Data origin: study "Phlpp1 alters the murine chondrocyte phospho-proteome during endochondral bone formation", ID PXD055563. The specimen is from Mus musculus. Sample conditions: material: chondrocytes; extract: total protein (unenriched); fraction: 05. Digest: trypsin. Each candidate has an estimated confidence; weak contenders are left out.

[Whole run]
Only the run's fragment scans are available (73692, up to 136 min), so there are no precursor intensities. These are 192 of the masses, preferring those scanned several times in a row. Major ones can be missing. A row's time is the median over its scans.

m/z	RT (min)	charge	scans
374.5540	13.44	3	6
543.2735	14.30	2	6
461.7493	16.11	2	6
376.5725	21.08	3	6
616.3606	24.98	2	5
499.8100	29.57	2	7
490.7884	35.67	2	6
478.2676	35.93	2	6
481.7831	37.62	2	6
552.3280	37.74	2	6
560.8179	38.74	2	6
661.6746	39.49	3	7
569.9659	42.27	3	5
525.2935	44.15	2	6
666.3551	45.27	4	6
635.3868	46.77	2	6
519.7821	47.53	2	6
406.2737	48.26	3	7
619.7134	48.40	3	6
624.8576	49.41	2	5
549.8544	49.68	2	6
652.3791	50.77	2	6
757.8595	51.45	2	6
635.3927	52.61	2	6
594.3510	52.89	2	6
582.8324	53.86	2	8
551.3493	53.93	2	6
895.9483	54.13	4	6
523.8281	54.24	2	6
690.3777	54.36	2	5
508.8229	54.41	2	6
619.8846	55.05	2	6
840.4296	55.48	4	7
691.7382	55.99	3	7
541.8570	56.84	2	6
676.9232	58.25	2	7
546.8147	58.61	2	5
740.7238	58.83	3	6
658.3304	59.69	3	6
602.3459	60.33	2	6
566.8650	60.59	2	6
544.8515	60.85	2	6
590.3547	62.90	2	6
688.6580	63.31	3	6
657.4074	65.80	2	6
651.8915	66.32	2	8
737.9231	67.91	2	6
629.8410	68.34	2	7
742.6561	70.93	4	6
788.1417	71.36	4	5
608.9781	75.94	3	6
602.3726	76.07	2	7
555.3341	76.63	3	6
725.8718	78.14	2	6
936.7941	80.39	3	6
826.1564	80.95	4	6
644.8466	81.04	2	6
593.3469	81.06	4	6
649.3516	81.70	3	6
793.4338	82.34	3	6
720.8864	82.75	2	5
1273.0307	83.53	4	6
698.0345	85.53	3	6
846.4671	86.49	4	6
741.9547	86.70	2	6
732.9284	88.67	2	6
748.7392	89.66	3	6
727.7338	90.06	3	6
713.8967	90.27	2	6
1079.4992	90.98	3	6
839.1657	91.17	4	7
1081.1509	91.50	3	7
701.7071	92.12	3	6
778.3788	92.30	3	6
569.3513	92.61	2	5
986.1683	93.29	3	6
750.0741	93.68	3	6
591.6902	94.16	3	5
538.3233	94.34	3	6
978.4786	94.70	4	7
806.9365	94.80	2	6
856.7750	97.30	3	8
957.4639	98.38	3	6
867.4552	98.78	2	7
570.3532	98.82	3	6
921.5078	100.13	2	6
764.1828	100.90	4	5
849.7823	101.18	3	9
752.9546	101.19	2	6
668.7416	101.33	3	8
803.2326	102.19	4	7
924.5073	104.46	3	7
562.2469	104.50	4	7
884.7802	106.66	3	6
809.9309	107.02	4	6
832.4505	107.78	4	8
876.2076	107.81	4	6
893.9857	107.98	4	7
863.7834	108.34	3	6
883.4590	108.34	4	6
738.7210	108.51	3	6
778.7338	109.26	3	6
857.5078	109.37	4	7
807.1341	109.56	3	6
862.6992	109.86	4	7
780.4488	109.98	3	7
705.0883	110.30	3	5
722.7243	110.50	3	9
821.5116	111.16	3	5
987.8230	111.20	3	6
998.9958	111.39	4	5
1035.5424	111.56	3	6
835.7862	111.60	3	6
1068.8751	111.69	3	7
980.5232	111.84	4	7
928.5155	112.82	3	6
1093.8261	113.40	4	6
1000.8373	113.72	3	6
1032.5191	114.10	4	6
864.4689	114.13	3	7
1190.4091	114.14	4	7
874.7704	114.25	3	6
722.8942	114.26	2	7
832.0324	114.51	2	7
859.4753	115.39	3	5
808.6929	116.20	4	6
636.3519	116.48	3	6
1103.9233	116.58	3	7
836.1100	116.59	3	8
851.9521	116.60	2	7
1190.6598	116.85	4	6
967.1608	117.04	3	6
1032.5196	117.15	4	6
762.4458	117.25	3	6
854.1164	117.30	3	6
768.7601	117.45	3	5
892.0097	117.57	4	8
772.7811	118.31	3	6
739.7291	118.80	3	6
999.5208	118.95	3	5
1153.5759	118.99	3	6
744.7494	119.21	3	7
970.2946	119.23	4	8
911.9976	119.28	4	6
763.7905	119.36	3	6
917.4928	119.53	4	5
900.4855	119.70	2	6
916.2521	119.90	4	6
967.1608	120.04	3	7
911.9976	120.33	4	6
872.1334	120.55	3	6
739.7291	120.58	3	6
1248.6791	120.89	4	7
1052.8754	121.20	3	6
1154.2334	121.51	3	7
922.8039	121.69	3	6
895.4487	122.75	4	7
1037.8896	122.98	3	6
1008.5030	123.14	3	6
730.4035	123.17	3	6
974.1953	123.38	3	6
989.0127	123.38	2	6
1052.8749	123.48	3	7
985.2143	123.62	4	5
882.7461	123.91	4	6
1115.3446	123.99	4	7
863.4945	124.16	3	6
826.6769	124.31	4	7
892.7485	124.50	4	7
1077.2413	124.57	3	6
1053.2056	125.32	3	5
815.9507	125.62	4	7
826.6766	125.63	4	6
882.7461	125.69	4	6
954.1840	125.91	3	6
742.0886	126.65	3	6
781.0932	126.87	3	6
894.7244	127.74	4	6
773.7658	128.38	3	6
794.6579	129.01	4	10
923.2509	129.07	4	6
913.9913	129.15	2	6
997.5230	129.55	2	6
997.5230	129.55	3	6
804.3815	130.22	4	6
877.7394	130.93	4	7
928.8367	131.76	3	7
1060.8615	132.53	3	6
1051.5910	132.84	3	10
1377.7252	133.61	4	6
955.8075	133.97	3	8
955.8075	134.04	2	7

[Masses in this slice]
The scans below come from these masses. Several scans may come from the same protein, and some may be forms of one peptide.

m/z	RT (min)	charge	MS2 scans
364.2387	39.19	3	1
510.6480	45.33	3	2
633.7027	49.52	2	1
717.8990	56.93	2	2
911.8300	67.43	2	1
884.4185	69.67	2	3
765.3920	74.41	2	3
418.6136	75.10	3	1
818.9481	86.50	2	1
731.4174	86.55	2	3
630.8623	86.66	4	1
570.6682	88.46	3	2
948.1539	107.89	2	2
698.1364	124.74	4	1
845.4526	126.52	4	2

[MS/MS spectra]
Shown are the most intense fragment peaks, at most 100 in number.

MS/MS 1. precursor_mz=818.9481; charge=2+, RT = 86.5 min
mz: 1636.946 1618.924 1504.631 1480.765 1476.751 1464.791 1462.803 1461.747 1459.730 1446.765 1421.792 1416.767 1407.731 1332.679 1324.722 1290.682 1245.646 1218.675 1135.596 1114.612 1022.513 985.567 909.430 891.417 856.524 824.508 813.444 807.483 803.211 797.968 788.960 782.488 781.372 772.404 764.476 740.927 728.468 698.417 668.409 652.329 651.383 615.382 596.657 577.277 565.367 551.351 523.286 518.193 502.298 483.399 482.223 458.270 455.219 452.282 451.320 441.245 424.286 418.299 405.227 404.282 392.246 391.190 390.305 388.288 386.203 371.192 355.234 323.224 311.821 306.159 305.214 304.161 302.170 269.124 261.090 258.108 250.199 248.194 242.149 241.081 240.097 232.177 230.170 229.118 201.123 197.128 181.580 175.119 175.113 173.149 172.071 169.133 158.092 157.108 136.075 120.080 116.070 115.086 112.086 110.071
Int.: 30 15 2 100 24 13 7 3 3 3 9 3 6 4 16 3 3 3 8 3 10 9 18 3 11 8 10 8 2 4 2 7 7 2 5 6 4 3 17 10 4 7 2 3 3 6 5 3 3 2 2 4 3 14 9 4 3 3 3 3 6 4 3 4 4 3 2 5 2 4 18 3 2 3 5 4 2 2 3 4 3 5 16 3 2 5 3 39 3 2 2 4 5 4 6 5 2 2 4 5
Sequences that fit: {"[TMTpro]-SMEEQLLVVER": "very strong, 99%"}
Protein: Nucleolar protein 14 (Nop14, Q8R3N1)
Peak annotations: 175.119 y1, 304.161 y2, 502.298 y4, 615.382 y5, 728.468 y6, 856.524 y7, 985.567 y8, 1114.612 y9, 1245.646 y10, 392.246 b1, 523.286 b2, 652.329 b3, 781.372 b4, 909.430 b5, 1022.513 b6, 1135.596 b7, 157.108 y1-H2O, 158.092 y1-NH3, 386.203 y3-NH3, 891.417 b5-H2O, 355.234 internal QLL, 371.192 internal EQL, 518.193 internal MEEQ, 112.086 imm. R-NH3, 305.214 intact tag

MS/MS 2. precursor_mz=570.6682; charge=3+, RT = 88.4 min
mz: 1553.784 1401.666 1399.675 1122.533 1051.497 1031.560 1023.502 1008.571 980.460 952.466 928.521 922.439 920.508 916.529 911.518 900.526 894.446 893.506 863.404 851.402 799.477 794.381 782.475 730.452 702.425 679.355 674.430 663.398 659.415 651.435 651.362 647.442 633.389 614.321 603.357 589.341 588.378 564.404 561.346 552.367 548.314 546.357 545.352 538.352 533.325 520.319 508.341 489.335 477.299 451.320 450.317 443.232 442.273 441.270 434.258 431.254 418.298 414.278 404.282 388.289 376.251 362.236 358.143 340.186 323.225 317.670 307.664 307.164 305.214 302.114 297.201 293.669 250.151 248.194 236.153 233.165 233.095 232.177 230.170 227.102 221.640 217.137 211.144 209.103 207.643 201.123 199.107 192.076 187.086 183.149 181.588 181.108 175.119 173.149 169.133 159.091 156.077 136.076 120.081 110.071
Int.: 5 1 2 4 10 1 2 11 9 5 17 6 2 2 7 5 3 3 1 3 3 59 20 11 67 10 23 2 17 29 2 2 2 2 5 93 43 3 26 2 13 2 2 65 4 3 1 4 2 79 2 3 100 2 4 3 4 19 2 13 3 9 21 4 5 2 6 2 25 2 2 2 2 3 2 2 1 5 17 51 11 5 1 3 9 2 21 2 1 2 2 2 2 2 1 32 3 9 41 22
Sequences that fit: {"[TMTpro]-HFLPEMLSK[TMTpro]": "very strong, 99%"}
Protein: Eukaryotic translation initiation factor 4 gamma 2 (Eif4g2, Q62448)
Peak annotations: 451.320 y1, 538.352 y2, 651.435 y3, 782.475 y4, 911.518 y5, 1008.571 y6, 442.273 b1, 221.640 b1(2+), 589.341 b2, 702.425 b3, 799.477 b4, 928.521 b5, 893.506 y5-H2O, 414.278 a1, 561.346 a2, 674.430 a3, 900.526 a5, 183.149 internal LP-CO, 199.107 internal PE-CO, 201.123 internal LS, 211.144 internal LP, 227.102 internal PE, 340.186 internal LPE, 358.143 internal PEM, 110.071 imm. H, 120.081 imm. F, 305.214 intact tag
Probably co-isolated: [TMTpro]-GWMDWAAHK[TMTpro], charge 3, m/z 570.64; its peaks: 548.314 b2, 588.378 y2, 659.415 y3, 679.355 b3, 730.452 y4, 794.381 b4, 916.529 y5, 980.460 b5, 1031.560 y6, 1051.497 b6, 1122.533 b7

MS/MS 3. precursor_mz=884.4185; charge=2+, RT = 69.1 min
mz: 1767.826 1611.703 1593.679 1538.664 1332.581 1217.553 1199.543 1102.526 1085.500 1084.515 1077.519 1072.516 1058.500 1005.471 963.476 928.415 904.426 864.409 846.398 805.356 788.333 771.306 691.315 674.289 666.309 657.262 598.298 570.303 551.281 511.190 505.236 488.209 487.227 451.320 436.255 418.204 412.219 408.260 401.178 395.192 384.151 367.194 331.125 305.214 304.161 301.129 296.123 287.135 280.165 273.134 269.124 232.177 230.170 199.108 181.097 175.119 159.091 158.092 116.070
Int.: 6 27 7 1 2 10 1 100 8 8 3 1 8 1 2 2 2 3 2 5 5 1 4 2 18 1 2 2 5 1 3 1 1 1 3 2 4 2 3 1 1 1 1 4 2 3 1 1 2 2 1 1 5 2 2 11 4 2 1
Sequences that fit: {"[TMTpro]-MDDPTVNWSNER": "very strong, 99%"}
Protein: Eukaryotic peptide chain release factor GTP-binding subunit ERF3A (Gspt1, Q8R050)
Peak annotations: 175.119 y1, 304.161 y2, 418.204 y3, 505.236 y4, 691.315 y5, 805.356 y6, 904.426 y7, 1005.471 y8, 1102.526 y9, 1217.553 y10, 1332.581 y11, 436.255 b1, 551.281 b2, 666.309 b3, 864.409 b5, 963.476 b6, 1077.519 b7, 158.092 y1-NH3, 287.135 y2-NH3, 401.178 y3-NH3, 487.227 y4-H2O, 488.209 y4-NH3, 674.289 y5-NH3, 788.333 y6-NH3, 1084.515 y9-H2O, 1085.500 y9-NH3, 1199.543 y10-H2O, 846.398 b5-H2O, 408.260 a1, 1767.826 precursor, 181.097 internal PT-H2O, 199.108 internal PT, 273.134 internal NW-CO, 301.129 internal NW, 331.125 internal SNE, 412.219 internal PTVN, 598.298 internal PTVNW, 159.091 imm. W, 305.214 intact tag

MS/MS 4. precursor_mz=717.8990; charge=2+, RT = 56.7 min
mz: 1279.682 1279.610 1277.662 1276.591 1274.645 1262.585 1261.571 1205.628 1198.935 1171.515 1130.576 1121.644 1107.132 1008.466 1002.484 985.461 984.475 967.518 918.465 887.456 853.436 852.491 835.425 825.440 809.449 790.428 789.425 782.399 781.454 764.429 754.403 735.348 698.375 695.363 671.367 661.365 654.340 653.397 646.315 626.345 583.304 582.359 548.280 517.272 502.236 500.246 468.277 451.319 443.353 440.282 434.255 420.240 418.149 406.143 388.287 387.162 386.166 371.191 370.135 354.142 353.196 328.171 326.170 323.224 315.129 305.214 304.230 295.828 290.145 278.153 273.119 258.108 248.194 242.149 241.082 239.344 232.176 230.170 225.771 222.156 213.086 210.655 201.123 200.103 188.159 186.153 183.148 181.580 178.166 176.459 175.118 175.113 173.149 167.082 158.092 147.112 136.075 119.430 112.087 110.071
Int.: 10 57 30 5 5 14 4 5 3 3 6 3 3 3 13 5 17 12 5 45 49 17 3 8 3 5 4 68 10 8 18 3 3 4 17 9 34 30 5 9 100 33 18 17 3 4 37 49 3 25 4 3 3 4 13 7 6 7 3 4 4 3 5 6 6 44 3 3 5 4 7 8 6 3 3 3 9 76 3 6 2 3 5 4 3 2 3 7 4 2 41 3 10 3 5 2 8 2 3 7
Sequences that fit: {"[TMTpro]-YDAQAMK[TMTpro]": "very strong, 99%"}
Protein: Lipid scramblase CLPTM1L (Clptm1l, Q8BXA5)
Peak annotations: 451.319 y1, 582.359 y2, 653.397 y3, 781.454 y4, 852.491 y5, 967.518 y6, 468.277 b1, 583.304 b2, 654.340 b3, 782.399 b4, 853.436 b5, 984.475 b6, 764.429 y4-NH3, 835.425 b5-H2O, 440.282 a1, 626.345 a3, 754.403 a4, 825.440 a5, 200.103 internal AQ, 315.129 internal DAQ, 386.166 internal DAQA, 136.075 imm. Y, 305.214 intact tag
Probably co-isolated: [TMTpro]-EDLQELNDR, charge 2, m/z 718.37; its peaks: 175.118 y1, 290.145 y2, 517.272 y4, 646.315 y5, 790.428 b4, 887.456 y7, 1002.484 y8

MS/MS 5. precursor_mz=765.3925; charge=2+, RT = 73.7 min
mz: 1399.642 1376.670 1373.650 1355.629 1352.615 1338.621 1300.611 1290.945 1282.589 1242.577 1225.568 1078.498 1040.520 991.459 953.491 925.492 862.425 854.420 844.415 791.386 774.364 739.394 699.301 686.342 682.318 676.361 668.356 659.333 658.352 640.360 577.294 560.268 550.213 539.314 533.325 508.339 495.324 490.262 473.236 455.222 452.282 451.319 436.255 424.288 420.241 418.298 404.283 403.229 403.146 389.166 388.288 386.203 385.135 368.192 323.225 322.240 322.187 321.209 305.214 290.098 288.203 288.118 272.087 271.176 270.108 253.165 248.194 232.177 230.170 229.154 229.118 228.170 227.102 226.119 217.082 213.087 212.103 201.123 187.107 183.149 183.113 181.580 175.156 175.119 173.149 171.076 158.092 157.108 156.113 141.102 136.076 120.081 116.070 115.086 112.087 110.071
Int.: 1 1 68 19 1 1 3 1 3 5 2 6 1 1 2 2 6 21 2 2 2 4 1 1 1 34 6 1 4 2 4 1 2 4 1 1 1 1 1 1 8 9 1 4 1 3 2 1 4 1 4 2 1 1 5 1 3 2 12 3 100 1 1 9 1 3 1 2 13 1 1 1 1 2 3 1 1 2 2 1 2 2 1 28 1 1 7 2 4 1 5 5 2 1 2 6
Sequences that fit: {"[TMTpro]-FSEADVSSDLR": "very strong, 99%"}
Protein: Histone PARylation factor 1 (Hpf1, Q8CFE2)
Peak annotations: 175.119 y1, 288.203 y2, 403.229 y3, 490.262 y4, 577.294 y5, 676.361 y6, 791.386 y7, 862.425 y8, 991.459 y9, 1078.498 y10, 452.282 b1, 539.314 b2, 668.356 b3, 739.394 b4, 854.420 b5, 953.491 b6, 1040.520 b7, 1242.577 b9, 157.108 y1-H2O, 158.092 y1-NH3, 271.176 y2-NH3, 386.203 y3-NH3, 473.236 y4-NH3, 560.268 y5-NH3, 658.352 y6-H2O, 659.333 y6-NH3, 774.364 y7-NH3, 844.415 y8-H2O, 424.288 a1, 640.360 a3, 925.492 a6, 187.107 internal VS, 201.123 internal DL-CO, 217.082 internal SE, 229.118 internal DL, 270.108 internal SEA-H2O, 272.087 internal SSD-H2O, 288.118 internal SEA, 290.098 internal SSD, 389.166 internal DVSS, 403.146 internal SEAD, 112.087 imm. R-NH3, 120.081 imm. F, 305.214 intact tag

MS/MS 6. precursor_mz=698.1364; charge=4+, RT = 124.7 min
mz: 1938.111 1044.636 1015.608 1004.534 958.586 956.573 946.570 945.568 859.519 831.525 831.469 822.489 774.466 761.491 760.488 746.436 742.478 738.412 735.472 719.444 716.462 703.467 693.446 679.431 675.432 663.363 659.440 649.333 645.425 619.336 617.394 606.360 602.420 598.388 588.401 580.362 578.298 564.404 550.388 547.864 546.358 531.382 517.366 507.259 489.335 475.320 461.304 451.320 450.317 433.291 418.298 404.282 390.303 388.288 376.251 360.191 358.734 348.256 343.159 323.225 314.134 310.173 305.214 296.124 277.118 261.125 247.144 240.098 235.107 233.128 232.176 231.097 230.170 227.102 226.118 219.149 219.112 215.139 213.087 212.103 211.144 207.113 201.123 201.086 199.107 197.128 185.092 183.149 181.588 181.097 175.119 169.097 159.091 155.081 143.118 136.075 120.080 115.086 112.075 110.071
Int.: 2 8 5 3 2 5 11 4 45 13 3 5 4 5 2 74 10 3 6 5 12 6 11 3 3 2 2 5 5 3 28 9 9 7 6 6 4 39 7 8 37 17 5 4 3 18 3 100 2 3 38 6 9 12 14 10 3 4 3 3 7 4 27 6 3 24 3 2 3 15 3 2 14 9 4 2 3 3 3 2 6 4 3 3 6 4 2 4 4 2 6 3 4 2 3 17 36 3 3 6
Sequences that fit: {"[TMTpro]-AVAAELPYVFAAPESFEELK[TMTpro]": "very strong, 99%"}
Protein: Nucleolar protein 14 (Nop14, Q8R3N1)
Peak annotations: 451.320 y1, 564.404 y2, 693.446 y3, 822.489 y4, 376.251 b1, 475.320 b2, 546.358 b3, 617.394 b4, 746.436 b5, 859.519 b6, 956.573 b7, 675.432 y3-H2O, 348.256 a1, 169.097 internal AP, 183.149 internal LP-CO, 199.107 internal PE-CO, 201.086 internal AE, 207.113 internal SF-CO, 211.144 internal LP, 219.112 internal FA, 219.149 internal VF-CO, 227.102 internal PE, 233.128 internal PY-CO, 235.107 internal SF, 247.144 internal VF, 261.125 internal PY, 277.118 internal FE, 296.124 internal PES-H2O, 314.134 internal PES, 360.191 internal PYV, 507.259 internal PYVF, 578.298 internal PYVFA, 649.333 internal PYVFAA, 120.080 imm. F, 136.075 imm. Y, 305.214 intact tag
Probably co-isolated: [TMTpro]-ILATGANVILTTGGIDDMYLK[TMTpro], charge 4, m/z 697.65; its peaks: 531.382 b2, 602.420 b3, 703.467 b4, 760.488 b5, 831.525 b6, 945.568 b7, 1044.636 b8

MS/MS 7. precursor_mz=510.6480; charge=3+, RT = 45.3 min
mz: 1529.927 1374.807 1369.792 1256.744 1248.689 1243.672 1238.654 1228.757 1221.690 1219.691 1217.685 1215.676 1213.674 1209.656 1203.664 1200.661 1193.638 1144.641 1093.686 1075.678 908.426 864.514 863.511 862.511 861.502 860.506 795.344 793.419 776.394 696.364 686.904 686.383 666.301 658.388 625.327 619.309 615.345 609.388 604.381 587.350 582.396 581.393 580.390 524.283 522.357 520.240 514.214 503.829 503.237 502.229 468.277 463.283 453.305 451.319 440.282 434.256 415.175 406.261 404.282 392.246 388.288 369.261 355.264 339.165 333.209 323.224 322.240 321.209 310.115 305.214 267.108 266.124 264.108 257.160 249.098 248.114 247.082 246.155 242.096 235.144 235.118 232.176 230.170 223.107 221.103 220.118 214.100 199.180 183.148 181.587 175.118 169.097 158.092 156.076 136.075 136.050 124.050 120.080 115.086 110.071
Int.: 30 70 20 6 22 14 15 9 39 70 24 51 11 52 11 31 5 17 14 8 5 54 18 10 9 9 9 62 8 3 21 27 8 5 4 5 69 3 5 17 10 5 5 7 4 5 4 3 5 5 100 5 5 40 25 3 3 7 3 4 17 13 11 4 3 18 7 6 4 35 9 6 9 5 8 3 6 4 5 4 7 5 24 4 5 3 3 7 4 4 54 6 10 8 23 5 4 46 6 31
Sequences that fit: {"[TMTpro]-K[TMTpro]PATSYVR": "strong, 90%"}
Protein: Large ribosomal subunit protein eL28 (Rpl28, P41105)
Peak annotations: 175.118 y1, 524.283 y4, 625.327 y5, 696.364 y6, 793.419 y7, 369.261 b1(2+), 453.305 b3(2+), 503.829 b4(2+), 1093.686 b5, 1256.744 b6, 158.092 y1-NH3, 257.160 y2-NH3, 776.394 y7-NH3, 1075.678 b5-H2O, 1228.757 a6, 1529.927 precursor, 136.075 imm. Y, 305.214 intact tag

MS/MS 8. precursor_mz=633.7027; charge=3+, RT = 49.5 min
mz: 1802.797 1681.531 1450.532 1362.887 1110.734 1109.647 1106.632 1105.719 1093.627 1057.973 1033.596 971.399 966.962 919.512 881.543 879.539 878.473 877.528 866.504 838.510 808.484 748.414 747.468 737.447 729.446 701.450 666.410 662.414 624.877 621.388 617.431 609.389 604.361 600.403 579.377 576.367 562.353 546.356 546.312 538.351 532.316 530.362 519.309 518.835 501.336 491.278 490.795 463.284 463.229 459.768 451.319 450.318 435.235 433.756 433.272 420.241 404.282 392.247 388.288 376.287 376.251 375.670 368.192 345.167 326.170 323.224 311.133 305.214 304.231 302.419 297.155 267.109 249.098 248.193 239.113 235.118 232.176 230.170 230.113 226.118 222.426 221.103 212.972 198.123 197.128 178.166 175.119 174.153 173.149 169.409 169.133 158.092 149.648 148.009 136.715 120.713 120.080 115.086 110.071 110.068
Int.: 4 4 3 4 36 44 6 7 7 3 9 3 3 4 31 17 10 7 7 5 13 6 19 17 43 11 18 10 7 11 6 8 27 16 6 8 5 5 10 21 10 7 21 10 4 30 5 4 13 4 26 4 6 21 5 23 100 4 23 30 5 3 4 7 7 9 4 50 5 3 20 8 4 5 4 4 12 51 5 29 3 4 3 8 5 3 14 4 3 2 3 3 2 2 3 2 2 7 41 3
Sequences that fit: {"[TMTpro]-VPVEHPQAAGASK[TMTpro]": "very strong, 99%"}
Protein: Leucine-rich repeat and WD repeat-containing protein 1 (LRWD1, Q8BUI3)
Peak annotations: 451.319 y1, 538.351 y2, 609.389 y3, 666.410 y4, 737.447 y5, 808.484 y6, 1033.596 y8, 748.414 y12(2+), 404.282 b1, 501.336 b2, 600.403 b3, 729.446 b4, 866.504 b5, 433.756 b5(2+), 546.312 b7(2+), 919.512 y7-NH3, 459.768 y7-H2O(2+), 376.287 a1, 701.450 a4, 838.510 a5, 297.155 internal PQA, 326.170 internal PVE, 368.192 internal PQAA, 463.229 internal PVEH, 110.071 imm. H, 305.214 intact tag

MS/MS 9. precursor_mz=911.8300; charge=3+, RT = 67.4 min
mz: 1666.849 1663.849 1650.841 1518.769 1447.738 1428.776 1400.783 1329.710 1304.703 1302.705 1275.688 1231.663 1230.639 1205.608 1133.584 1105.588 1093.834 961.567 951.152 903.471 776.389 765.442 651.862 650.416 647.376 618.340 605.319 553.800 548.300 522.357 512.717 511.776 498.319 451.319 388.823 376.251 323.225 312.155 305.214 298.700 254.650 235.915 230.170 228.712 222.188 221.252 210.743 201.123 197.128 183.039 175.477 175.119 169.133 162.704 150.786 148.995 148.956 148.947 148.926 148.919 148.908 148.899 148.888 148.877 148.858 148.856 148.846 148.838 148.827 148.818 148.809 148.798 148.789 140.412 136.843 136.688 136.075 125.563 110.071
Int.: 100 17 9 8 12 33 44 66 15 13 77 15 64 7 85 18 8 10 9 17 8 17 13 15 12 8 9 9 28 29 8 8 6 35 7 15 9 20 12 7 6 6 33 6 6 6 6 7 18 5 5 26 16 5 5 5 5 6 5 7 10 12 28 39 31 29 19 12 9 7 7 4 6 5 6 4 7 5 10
Sequences that fit: {"[TMTpro]-GREPSSSQPVVPVDVEDQAK[TMTpro] with an M+1 precursor": "strong, 90%"}
Protein: Pre-B-cell leukemia transcription factor-interacting protein 1 (Pbxip1, Q3TVI8)
Peak annotations: 451.319 y1, 522.357 y2, 650.416 y3, 765.442 y4, 1304.703 y9, 647.376 b3, 1133.584 b8, 1230.639 b9, 1329.710 b10, 1428.776 b11, 1105.588 a8, 1400.783 a11, 312.155 internal PVD, 305.214 intact tag

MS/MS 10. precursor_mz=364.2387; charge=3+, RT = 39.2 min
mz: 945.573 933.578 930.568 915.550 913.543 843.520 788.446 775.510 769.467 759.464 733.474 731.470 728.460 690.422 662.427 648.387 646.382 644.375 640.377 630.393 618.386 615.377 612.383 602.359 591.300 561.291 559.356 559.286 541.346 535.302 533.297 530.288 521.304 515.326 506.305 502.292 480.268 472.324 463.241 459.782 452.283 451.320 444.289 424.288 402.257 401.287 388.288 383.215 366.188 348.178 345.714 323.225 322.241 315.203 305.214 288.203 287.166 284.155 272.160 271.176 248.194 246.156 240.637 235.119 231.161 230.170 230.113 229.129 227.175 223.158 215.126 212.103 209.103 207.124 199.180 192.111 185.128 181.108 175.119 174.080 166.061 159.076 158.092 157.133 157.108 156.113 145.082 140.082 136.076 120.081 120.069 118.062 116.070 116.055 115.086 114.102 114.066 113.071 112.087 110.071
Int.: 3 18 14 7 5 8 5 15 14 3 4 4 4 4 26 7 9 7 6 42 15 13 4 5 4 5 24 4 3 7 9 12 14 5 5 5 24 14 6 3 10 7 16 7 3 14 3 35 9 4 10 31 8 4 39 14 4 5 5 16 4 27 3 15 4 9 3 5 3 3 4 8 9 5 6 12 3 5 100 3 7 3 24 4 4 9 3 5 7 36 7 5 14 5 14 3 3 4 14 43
Sequences that fit: {"[TMTpro]-RASAILR": "very strong, 99%"}
Protein: Large ribosomal subunit protein eL28 (Rpl28, P41105)
Peak annotations: 175.119 y1, 288.203 y2, 401.287 y3, 472.324 y4, 559.356 y5, 630.393 y6, 231.161 b1(2+), 690.422 b4, 345.714 b4(2+), 402.257 b5(2+), 157.108 y1-H2O, 158.092 y1-NH3, 271.176 y2-NH3, 541.346 y5-H2O, 612.383 y6-H2O, 515.326 b2-NH3, 602.359 b3-NH3, 662.427 a4, 212.103 internal ASA-H2O, 230.113 internal ASA, 272.160 internal SAI, 112.087 imm. R-NH3, 305.214 intact tag

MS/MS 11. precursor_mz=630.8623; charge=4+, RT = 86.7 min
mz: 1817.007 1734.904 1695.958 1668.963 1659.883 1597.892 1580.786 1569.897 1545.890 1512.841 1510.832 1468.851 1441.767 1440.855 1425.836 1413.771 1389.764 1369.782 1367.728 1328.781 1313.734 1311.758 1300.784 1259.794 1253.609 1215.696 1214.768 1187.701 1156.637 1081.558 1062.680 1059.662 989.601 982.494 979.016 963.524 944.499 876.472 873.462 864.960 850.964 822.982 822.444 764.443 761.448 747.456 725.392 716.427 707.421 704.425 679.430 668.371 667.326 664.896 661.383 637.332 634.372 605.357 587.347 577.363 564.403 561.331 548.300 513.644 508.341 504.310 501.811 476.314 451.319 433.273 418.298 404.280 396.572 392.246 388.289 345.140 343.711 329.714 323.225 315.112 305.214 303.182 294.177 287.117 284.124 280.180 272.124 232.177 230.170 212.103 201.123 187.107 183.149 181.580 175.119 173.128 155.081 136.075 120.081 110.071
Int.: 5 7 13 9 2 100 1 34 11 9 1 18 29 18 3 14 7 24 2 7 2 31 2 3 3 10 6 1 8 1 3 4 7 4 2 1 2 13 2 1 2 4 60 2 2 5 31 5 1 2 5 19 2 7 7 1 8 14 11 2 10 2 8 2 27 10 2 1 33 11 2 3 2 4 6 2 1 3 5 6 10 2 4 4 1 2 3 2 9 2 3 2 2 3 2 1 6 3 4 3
Sequences that fit: {"[TMTpro]-QATVGDVNTDRPGLLDLK[TMTpro]": "very strong, 99%"}
Protein: Acyl-CoA-binding protein (Dbi, P31786)
Peak annotations: 451.319 y1, 564.403 y2, 679.430 y3, 1059.662 y7, 716.427 y10(2+), 1545.890 y11, 822.982 y12(2+), 1817.007 y14, 433.273 b1, 504.310 b2, 605.357 b3, 704.425 b4, 761.448 b5, 876.472 b6, 864.960 b14(2+), 979.016 b16(2+), 707.421 y10-H2O(2+), 764.443 y11-H2O(2+), 587.347 b3-H2O, 476.314 a2, 577.363 a3, 305.214 intact tag

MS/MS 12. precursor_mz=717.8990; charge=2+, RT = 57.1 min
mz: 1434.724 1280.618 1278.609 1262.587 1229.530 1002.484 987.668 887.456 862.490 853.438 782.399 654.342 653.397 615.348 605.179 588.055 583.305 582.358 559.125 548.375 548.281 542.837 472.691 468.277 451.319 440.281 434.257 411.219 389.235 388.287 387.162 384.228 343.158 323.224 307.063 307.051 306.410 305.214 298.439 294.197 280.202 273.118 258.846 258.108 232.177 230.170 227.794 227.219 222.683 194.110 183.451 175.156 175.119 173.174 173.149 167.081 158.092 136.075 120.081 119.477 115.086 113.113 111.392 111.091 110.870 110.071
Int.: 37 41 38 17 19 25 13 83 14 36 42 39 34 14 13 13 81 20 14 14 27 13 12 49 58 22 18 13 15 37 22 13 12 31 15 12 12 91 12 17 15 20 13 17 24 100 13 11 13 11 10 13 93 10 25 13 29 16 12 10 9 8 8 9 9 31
The same precursor as scan 4 and at about the same time. The peaks in common include scan 4's b1, b2, b3, b4, b5, y1, y2 and y3.
Sequences that fit: {"[TMTpro]-YDAQAMK[TMTpro]": "very strong, 99%"}
Protein: Lipid scramblase CLPTM1L (Clptm1l, Q8BXA5)
Peak annotations: 451.319 y1, 582.358 y2, 653.397 y3, 468.277 b1, 583.305 b2, 654.342 b3, 782.399 b4, 853.438 b5, 440.281 a1, 136.075 imm. Y, 305.214 intact tag

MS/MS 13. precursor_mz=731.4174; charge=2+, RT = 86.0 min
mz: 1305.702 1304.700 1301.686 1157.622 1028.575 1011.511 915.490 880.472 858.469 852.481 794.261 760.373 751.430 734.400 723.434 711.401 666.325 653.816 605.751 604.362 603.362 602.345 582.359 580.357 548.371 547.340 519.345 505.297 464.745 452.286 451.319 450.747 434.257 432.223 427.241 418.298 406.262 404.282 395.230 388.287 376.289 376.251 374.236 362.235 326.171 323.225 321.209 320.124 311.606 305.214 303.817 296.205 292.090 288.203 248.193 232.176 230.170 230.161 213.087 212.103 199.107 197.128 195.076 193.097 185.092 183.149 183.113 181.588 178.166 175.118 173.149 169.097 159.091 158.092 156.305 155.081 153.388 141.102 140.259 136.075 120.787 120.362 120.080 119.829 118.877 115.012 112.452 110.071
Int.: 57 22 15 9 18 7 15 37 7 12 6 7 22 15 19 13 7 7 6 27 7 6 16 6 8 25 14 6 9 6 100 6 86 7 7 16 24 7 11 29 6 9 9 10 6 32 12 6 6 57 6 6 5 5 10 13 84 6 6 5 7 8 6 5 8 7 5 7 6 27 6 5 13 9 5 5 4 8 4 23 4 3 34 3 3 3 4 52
Sequences that fit: {"[TMTpro]-ELGFEMK[TMTpro]": "very strong, 99%"}
Protein: Nucleolar protein 14 (Nop14, Q8R3N1)
Peak annotations: 451.319 y1, 582.359 y2, 711.401 y3, 858.469 y4, 915.490 y5, 1028.575 y6, 434.257 b1, 547.340 b2, 604.362 b3, 751.430 b4, 880.472 b5, 1011.511 b6, 406.262 a1, 519.345 a2, 723.434 a4, 852.481 a5, 120.080 imm. F, 305.214 intact tag

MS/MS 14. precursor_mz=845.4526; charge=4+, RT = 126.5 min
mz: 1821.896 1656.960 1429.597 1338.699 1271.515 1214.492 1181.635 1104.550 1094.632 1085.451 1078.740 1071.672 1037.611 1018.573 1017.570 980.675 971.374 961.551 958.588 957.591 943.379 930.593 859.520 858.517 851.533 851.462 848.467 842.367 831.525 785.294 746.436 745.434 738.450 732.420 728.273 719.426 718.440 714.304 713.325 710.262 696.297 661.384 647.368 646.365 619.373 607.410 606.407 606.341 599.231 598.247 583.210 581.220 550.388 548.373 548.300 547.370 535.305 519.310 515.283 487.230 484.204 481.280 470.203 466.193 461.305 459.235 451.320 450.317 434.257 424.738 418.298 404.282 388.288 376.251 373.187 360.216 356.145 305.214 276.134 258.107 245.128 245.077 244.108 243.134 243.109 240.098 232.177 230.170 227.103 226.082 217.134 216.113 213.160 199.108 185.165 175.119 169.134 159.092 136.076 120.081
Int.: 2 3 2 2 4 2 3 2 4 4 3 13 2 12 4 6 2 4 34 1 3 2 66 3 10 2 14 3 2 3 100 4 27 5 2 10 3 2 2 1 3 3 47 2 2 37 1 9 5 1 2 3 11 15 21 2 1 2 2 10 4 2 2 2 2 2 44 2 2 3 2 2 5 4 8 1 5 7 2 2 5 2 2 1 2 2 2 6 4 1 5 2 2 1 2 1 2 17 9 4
Sequences that fit: {"[TMTpro]-AGDVVLVIPFQNPEEQDEGWLMGVK[TMTpro]": "very strong, 99%"}
Protein: Myc box-dependent-interacting protein 1 (Bin1, O08539)
Peak annotations: 451.320 y1, 550.388 y2, 607.410 y3, 738.450 y4, 851.533 y5, 1037.611 y6, 519.310 y6(2+), 1094.632 y7, 1338.699 y9, 1821.896 y13, 376.251 b1, 548.300 b3, 647.368 b4, 746.436 b5, 859.520 b6, 958.588 b7, 1071.672 b8, 619.373 a4, 718.440 a5, 831.525 a6, 930.593 a7, 185.165 internal VL-CO, 199.108 internal PE-CO, 213.160 internal VL, 216.113 internal GW-CO, 217.134 internal PF-CO, 227.103 internal PE, 240.098 internal EQ-H2O, 243.109 internal QN, 244.108 internal GW, 245.077 internal DE, 245.128 internal PF, 258.107 internal EQ, 276.134 internal FQ, 356.145 internal PEE, 373.187 internal PFQ, 484.204 internal PEEQ, 487.230 internal PFQN, 599.231 internal PEEQD, 713.325 internal PFQNPE, 728.273 internal PEEQDE, 120.081 imm. F, 159.092 imm. W, 305.214 intact tag
Probably co-isolated: [TMTpro]-ETAIELGYLTAEQFDEWVK[TMTpro]PK[TMTpro], charge 4, m/z 845.72; its peaks: 535.305 b2, 548.373 y2, 606.341 b3, 719.426 b4, 848.467 b5, 961.551 b6, 980.675 y3, 1018.573 b7, 1181.635 b8, 1656.960 y8

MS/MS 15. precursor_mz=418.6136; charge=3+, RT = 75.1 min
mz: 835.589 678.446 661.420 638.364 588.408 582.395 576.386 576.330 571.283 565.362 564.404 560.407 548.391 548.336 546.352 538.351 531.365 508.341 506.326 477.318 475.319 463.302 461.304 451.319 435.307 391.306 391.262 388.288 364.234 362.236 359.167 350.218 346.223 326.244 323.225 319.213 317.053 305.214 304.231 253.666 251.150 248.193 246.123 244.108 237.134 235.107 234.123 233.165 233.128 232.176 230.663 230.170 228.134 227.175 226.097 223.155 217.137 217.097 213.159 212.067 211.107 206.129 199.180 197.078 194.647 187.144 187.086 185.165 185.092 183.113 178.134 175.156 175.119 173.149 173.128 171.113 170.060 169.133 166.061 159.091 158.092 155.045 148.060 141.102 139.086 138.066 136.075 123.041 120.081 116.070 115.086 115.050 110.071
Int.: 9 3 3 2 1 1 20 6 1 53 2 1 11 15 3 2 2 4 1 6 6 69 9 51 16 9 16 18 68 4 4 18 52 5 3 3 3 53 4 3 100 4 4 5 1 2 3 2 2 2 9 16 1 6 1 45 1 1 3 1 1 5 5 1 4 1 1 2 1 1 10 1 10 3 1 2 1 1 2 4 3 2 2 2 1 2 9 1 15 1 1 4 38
Sequences that fit: {"HLIVLINK[TMTpro]": "very strong, 99%"}
Protein: Eukaryotic peptide chain release factor GTP-binding subunit ERF3A (Gspt1, Q8R050)
Peak annotations: 451.319 y1, 565.362 y2, 678.446 y3, 251.150 b2, 364.234 b3, 463.302 b4, 576.386 b5, 548.336 y2-NH3, 661.420 y3-NH3, 346.223 b3-H2O, 223.155 a2, 435.307 a4, 548.391 a5, 185.165 internal IV-CO, 199.180 internal LI-CO, 213.159 internal IV, 227.175 internal LI, 228.134 internal IN, 326.244 internal LIV, 110.071 imm. H, 305.214 intact tag

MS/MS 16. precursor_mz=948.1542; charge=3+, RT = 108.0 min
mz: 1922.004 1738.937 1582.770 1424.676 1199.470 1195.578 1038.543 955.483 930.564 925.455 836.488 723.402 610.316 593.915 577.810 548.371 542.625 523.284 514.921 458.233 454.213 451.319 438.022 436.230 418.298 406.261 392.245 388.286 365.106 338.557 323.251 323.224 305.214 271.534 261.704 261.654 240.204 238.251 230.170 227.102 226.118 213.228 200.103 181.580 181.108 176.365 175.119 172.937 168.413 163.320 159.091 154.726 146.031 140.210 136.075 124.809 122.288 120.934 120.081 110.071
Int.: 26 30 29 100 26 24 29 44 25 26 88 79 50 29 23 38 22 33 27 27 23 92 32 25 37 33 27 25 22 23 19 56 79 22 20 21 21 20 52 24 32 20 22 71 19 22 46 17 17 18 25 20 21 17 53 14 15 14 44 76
Sequences that fit: {"[TMTpro]-SMSLIPTSPQAPGEWPSPEELGAR with an M+1 precursor": "strong, 90%"}
Protein: Protein Smaug homolog 2 (Samd4b, Q80XS6)
Peak annotations: 175.119 y1, 955.483 y9, 1424.676 y13, 392.245 b1, 523.284 b2, 610.316 b3, 723.402 b4, 836.488 b5, 226.118 internal APG, 159.091 imm. W, 305.214 intact tag

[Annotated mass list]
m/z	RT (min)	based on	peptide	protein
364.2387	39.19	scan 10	[TMTpro]-RASAILR	Rpl28
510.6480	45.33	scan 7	[TMTpro]-K[TMTpro]PATSYVR	Rpl28
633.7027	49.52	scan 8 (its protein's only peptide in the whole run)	[TMTpro]-VPVEHPQAAGASK[TMTpro]	LRWD1 (rests on one peptide)
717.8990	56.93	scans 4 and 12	[TMTpro]-YDAQAMK[TMTpro]	Clptm1l
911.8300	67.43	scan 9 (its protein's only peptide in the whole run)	[TMTpro]-GREPSSSQPVVPVDVEDQAK[TMTpro] with an M+1 precursor	Pbxip1 (rests on one peptide)
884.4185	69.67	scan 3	[TMTpro]-MDDPTVNWSNER	Gspt1
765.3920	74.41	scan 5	[TMTpro]-FSEADVSSDLR	Hpf1
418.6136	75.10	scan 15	HLIVLINK[TMTpro]	Gspt1
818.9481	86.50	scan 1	[TMTpro]-SMEEQLLVVER	Nop14
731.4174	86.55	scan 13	[TMTpro]-ELGFEMK[TMTpro]	Nop14
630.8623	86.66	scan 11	[TMTpro]-QATVGDVNTDRPGLLDLK[TMTpro]	Dbi
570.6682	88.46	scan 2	[TMTpro]-HFLPEMLSK[TMTpro]	Eif4g2
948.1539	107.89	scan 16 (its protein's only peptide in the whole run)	[TMTpro]-SMSLIPTSPQAPGEWPSPEELGAR with an M+1 precursor	Samd4b (rests on one peptide)
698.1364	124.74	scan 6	[TMTpro]-AVAAELPYVFAAPESFEELK[TMTpro]	Nop14
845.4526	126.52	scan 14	[TMTpro]-AGDVVLVIPFQNPEEQDEGWLMGVK[TMTpro]	Bin1

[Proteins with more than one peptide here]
- Scans 1, 6 and 13: 3 peptides of Nucleolar protein 14 (Nop14, Q8R3N1). These scans cover residues 257-263, 420-439 and 446-456 of its 860 residues.
- Scans 3 and 15: 2 peptides of Eukaryotic peptide chain release factor GTP-binding subunit ERF3A (Gspt1, Q8R050). These scans cover residues 351-370 of its 636 residues.
- Scans 7 and 10: 2 peptides of Large ribosomal subunit protein eL28 (Rpl28, P41105). These scans cover residues 72-79 and 113-119 of its 137 residues.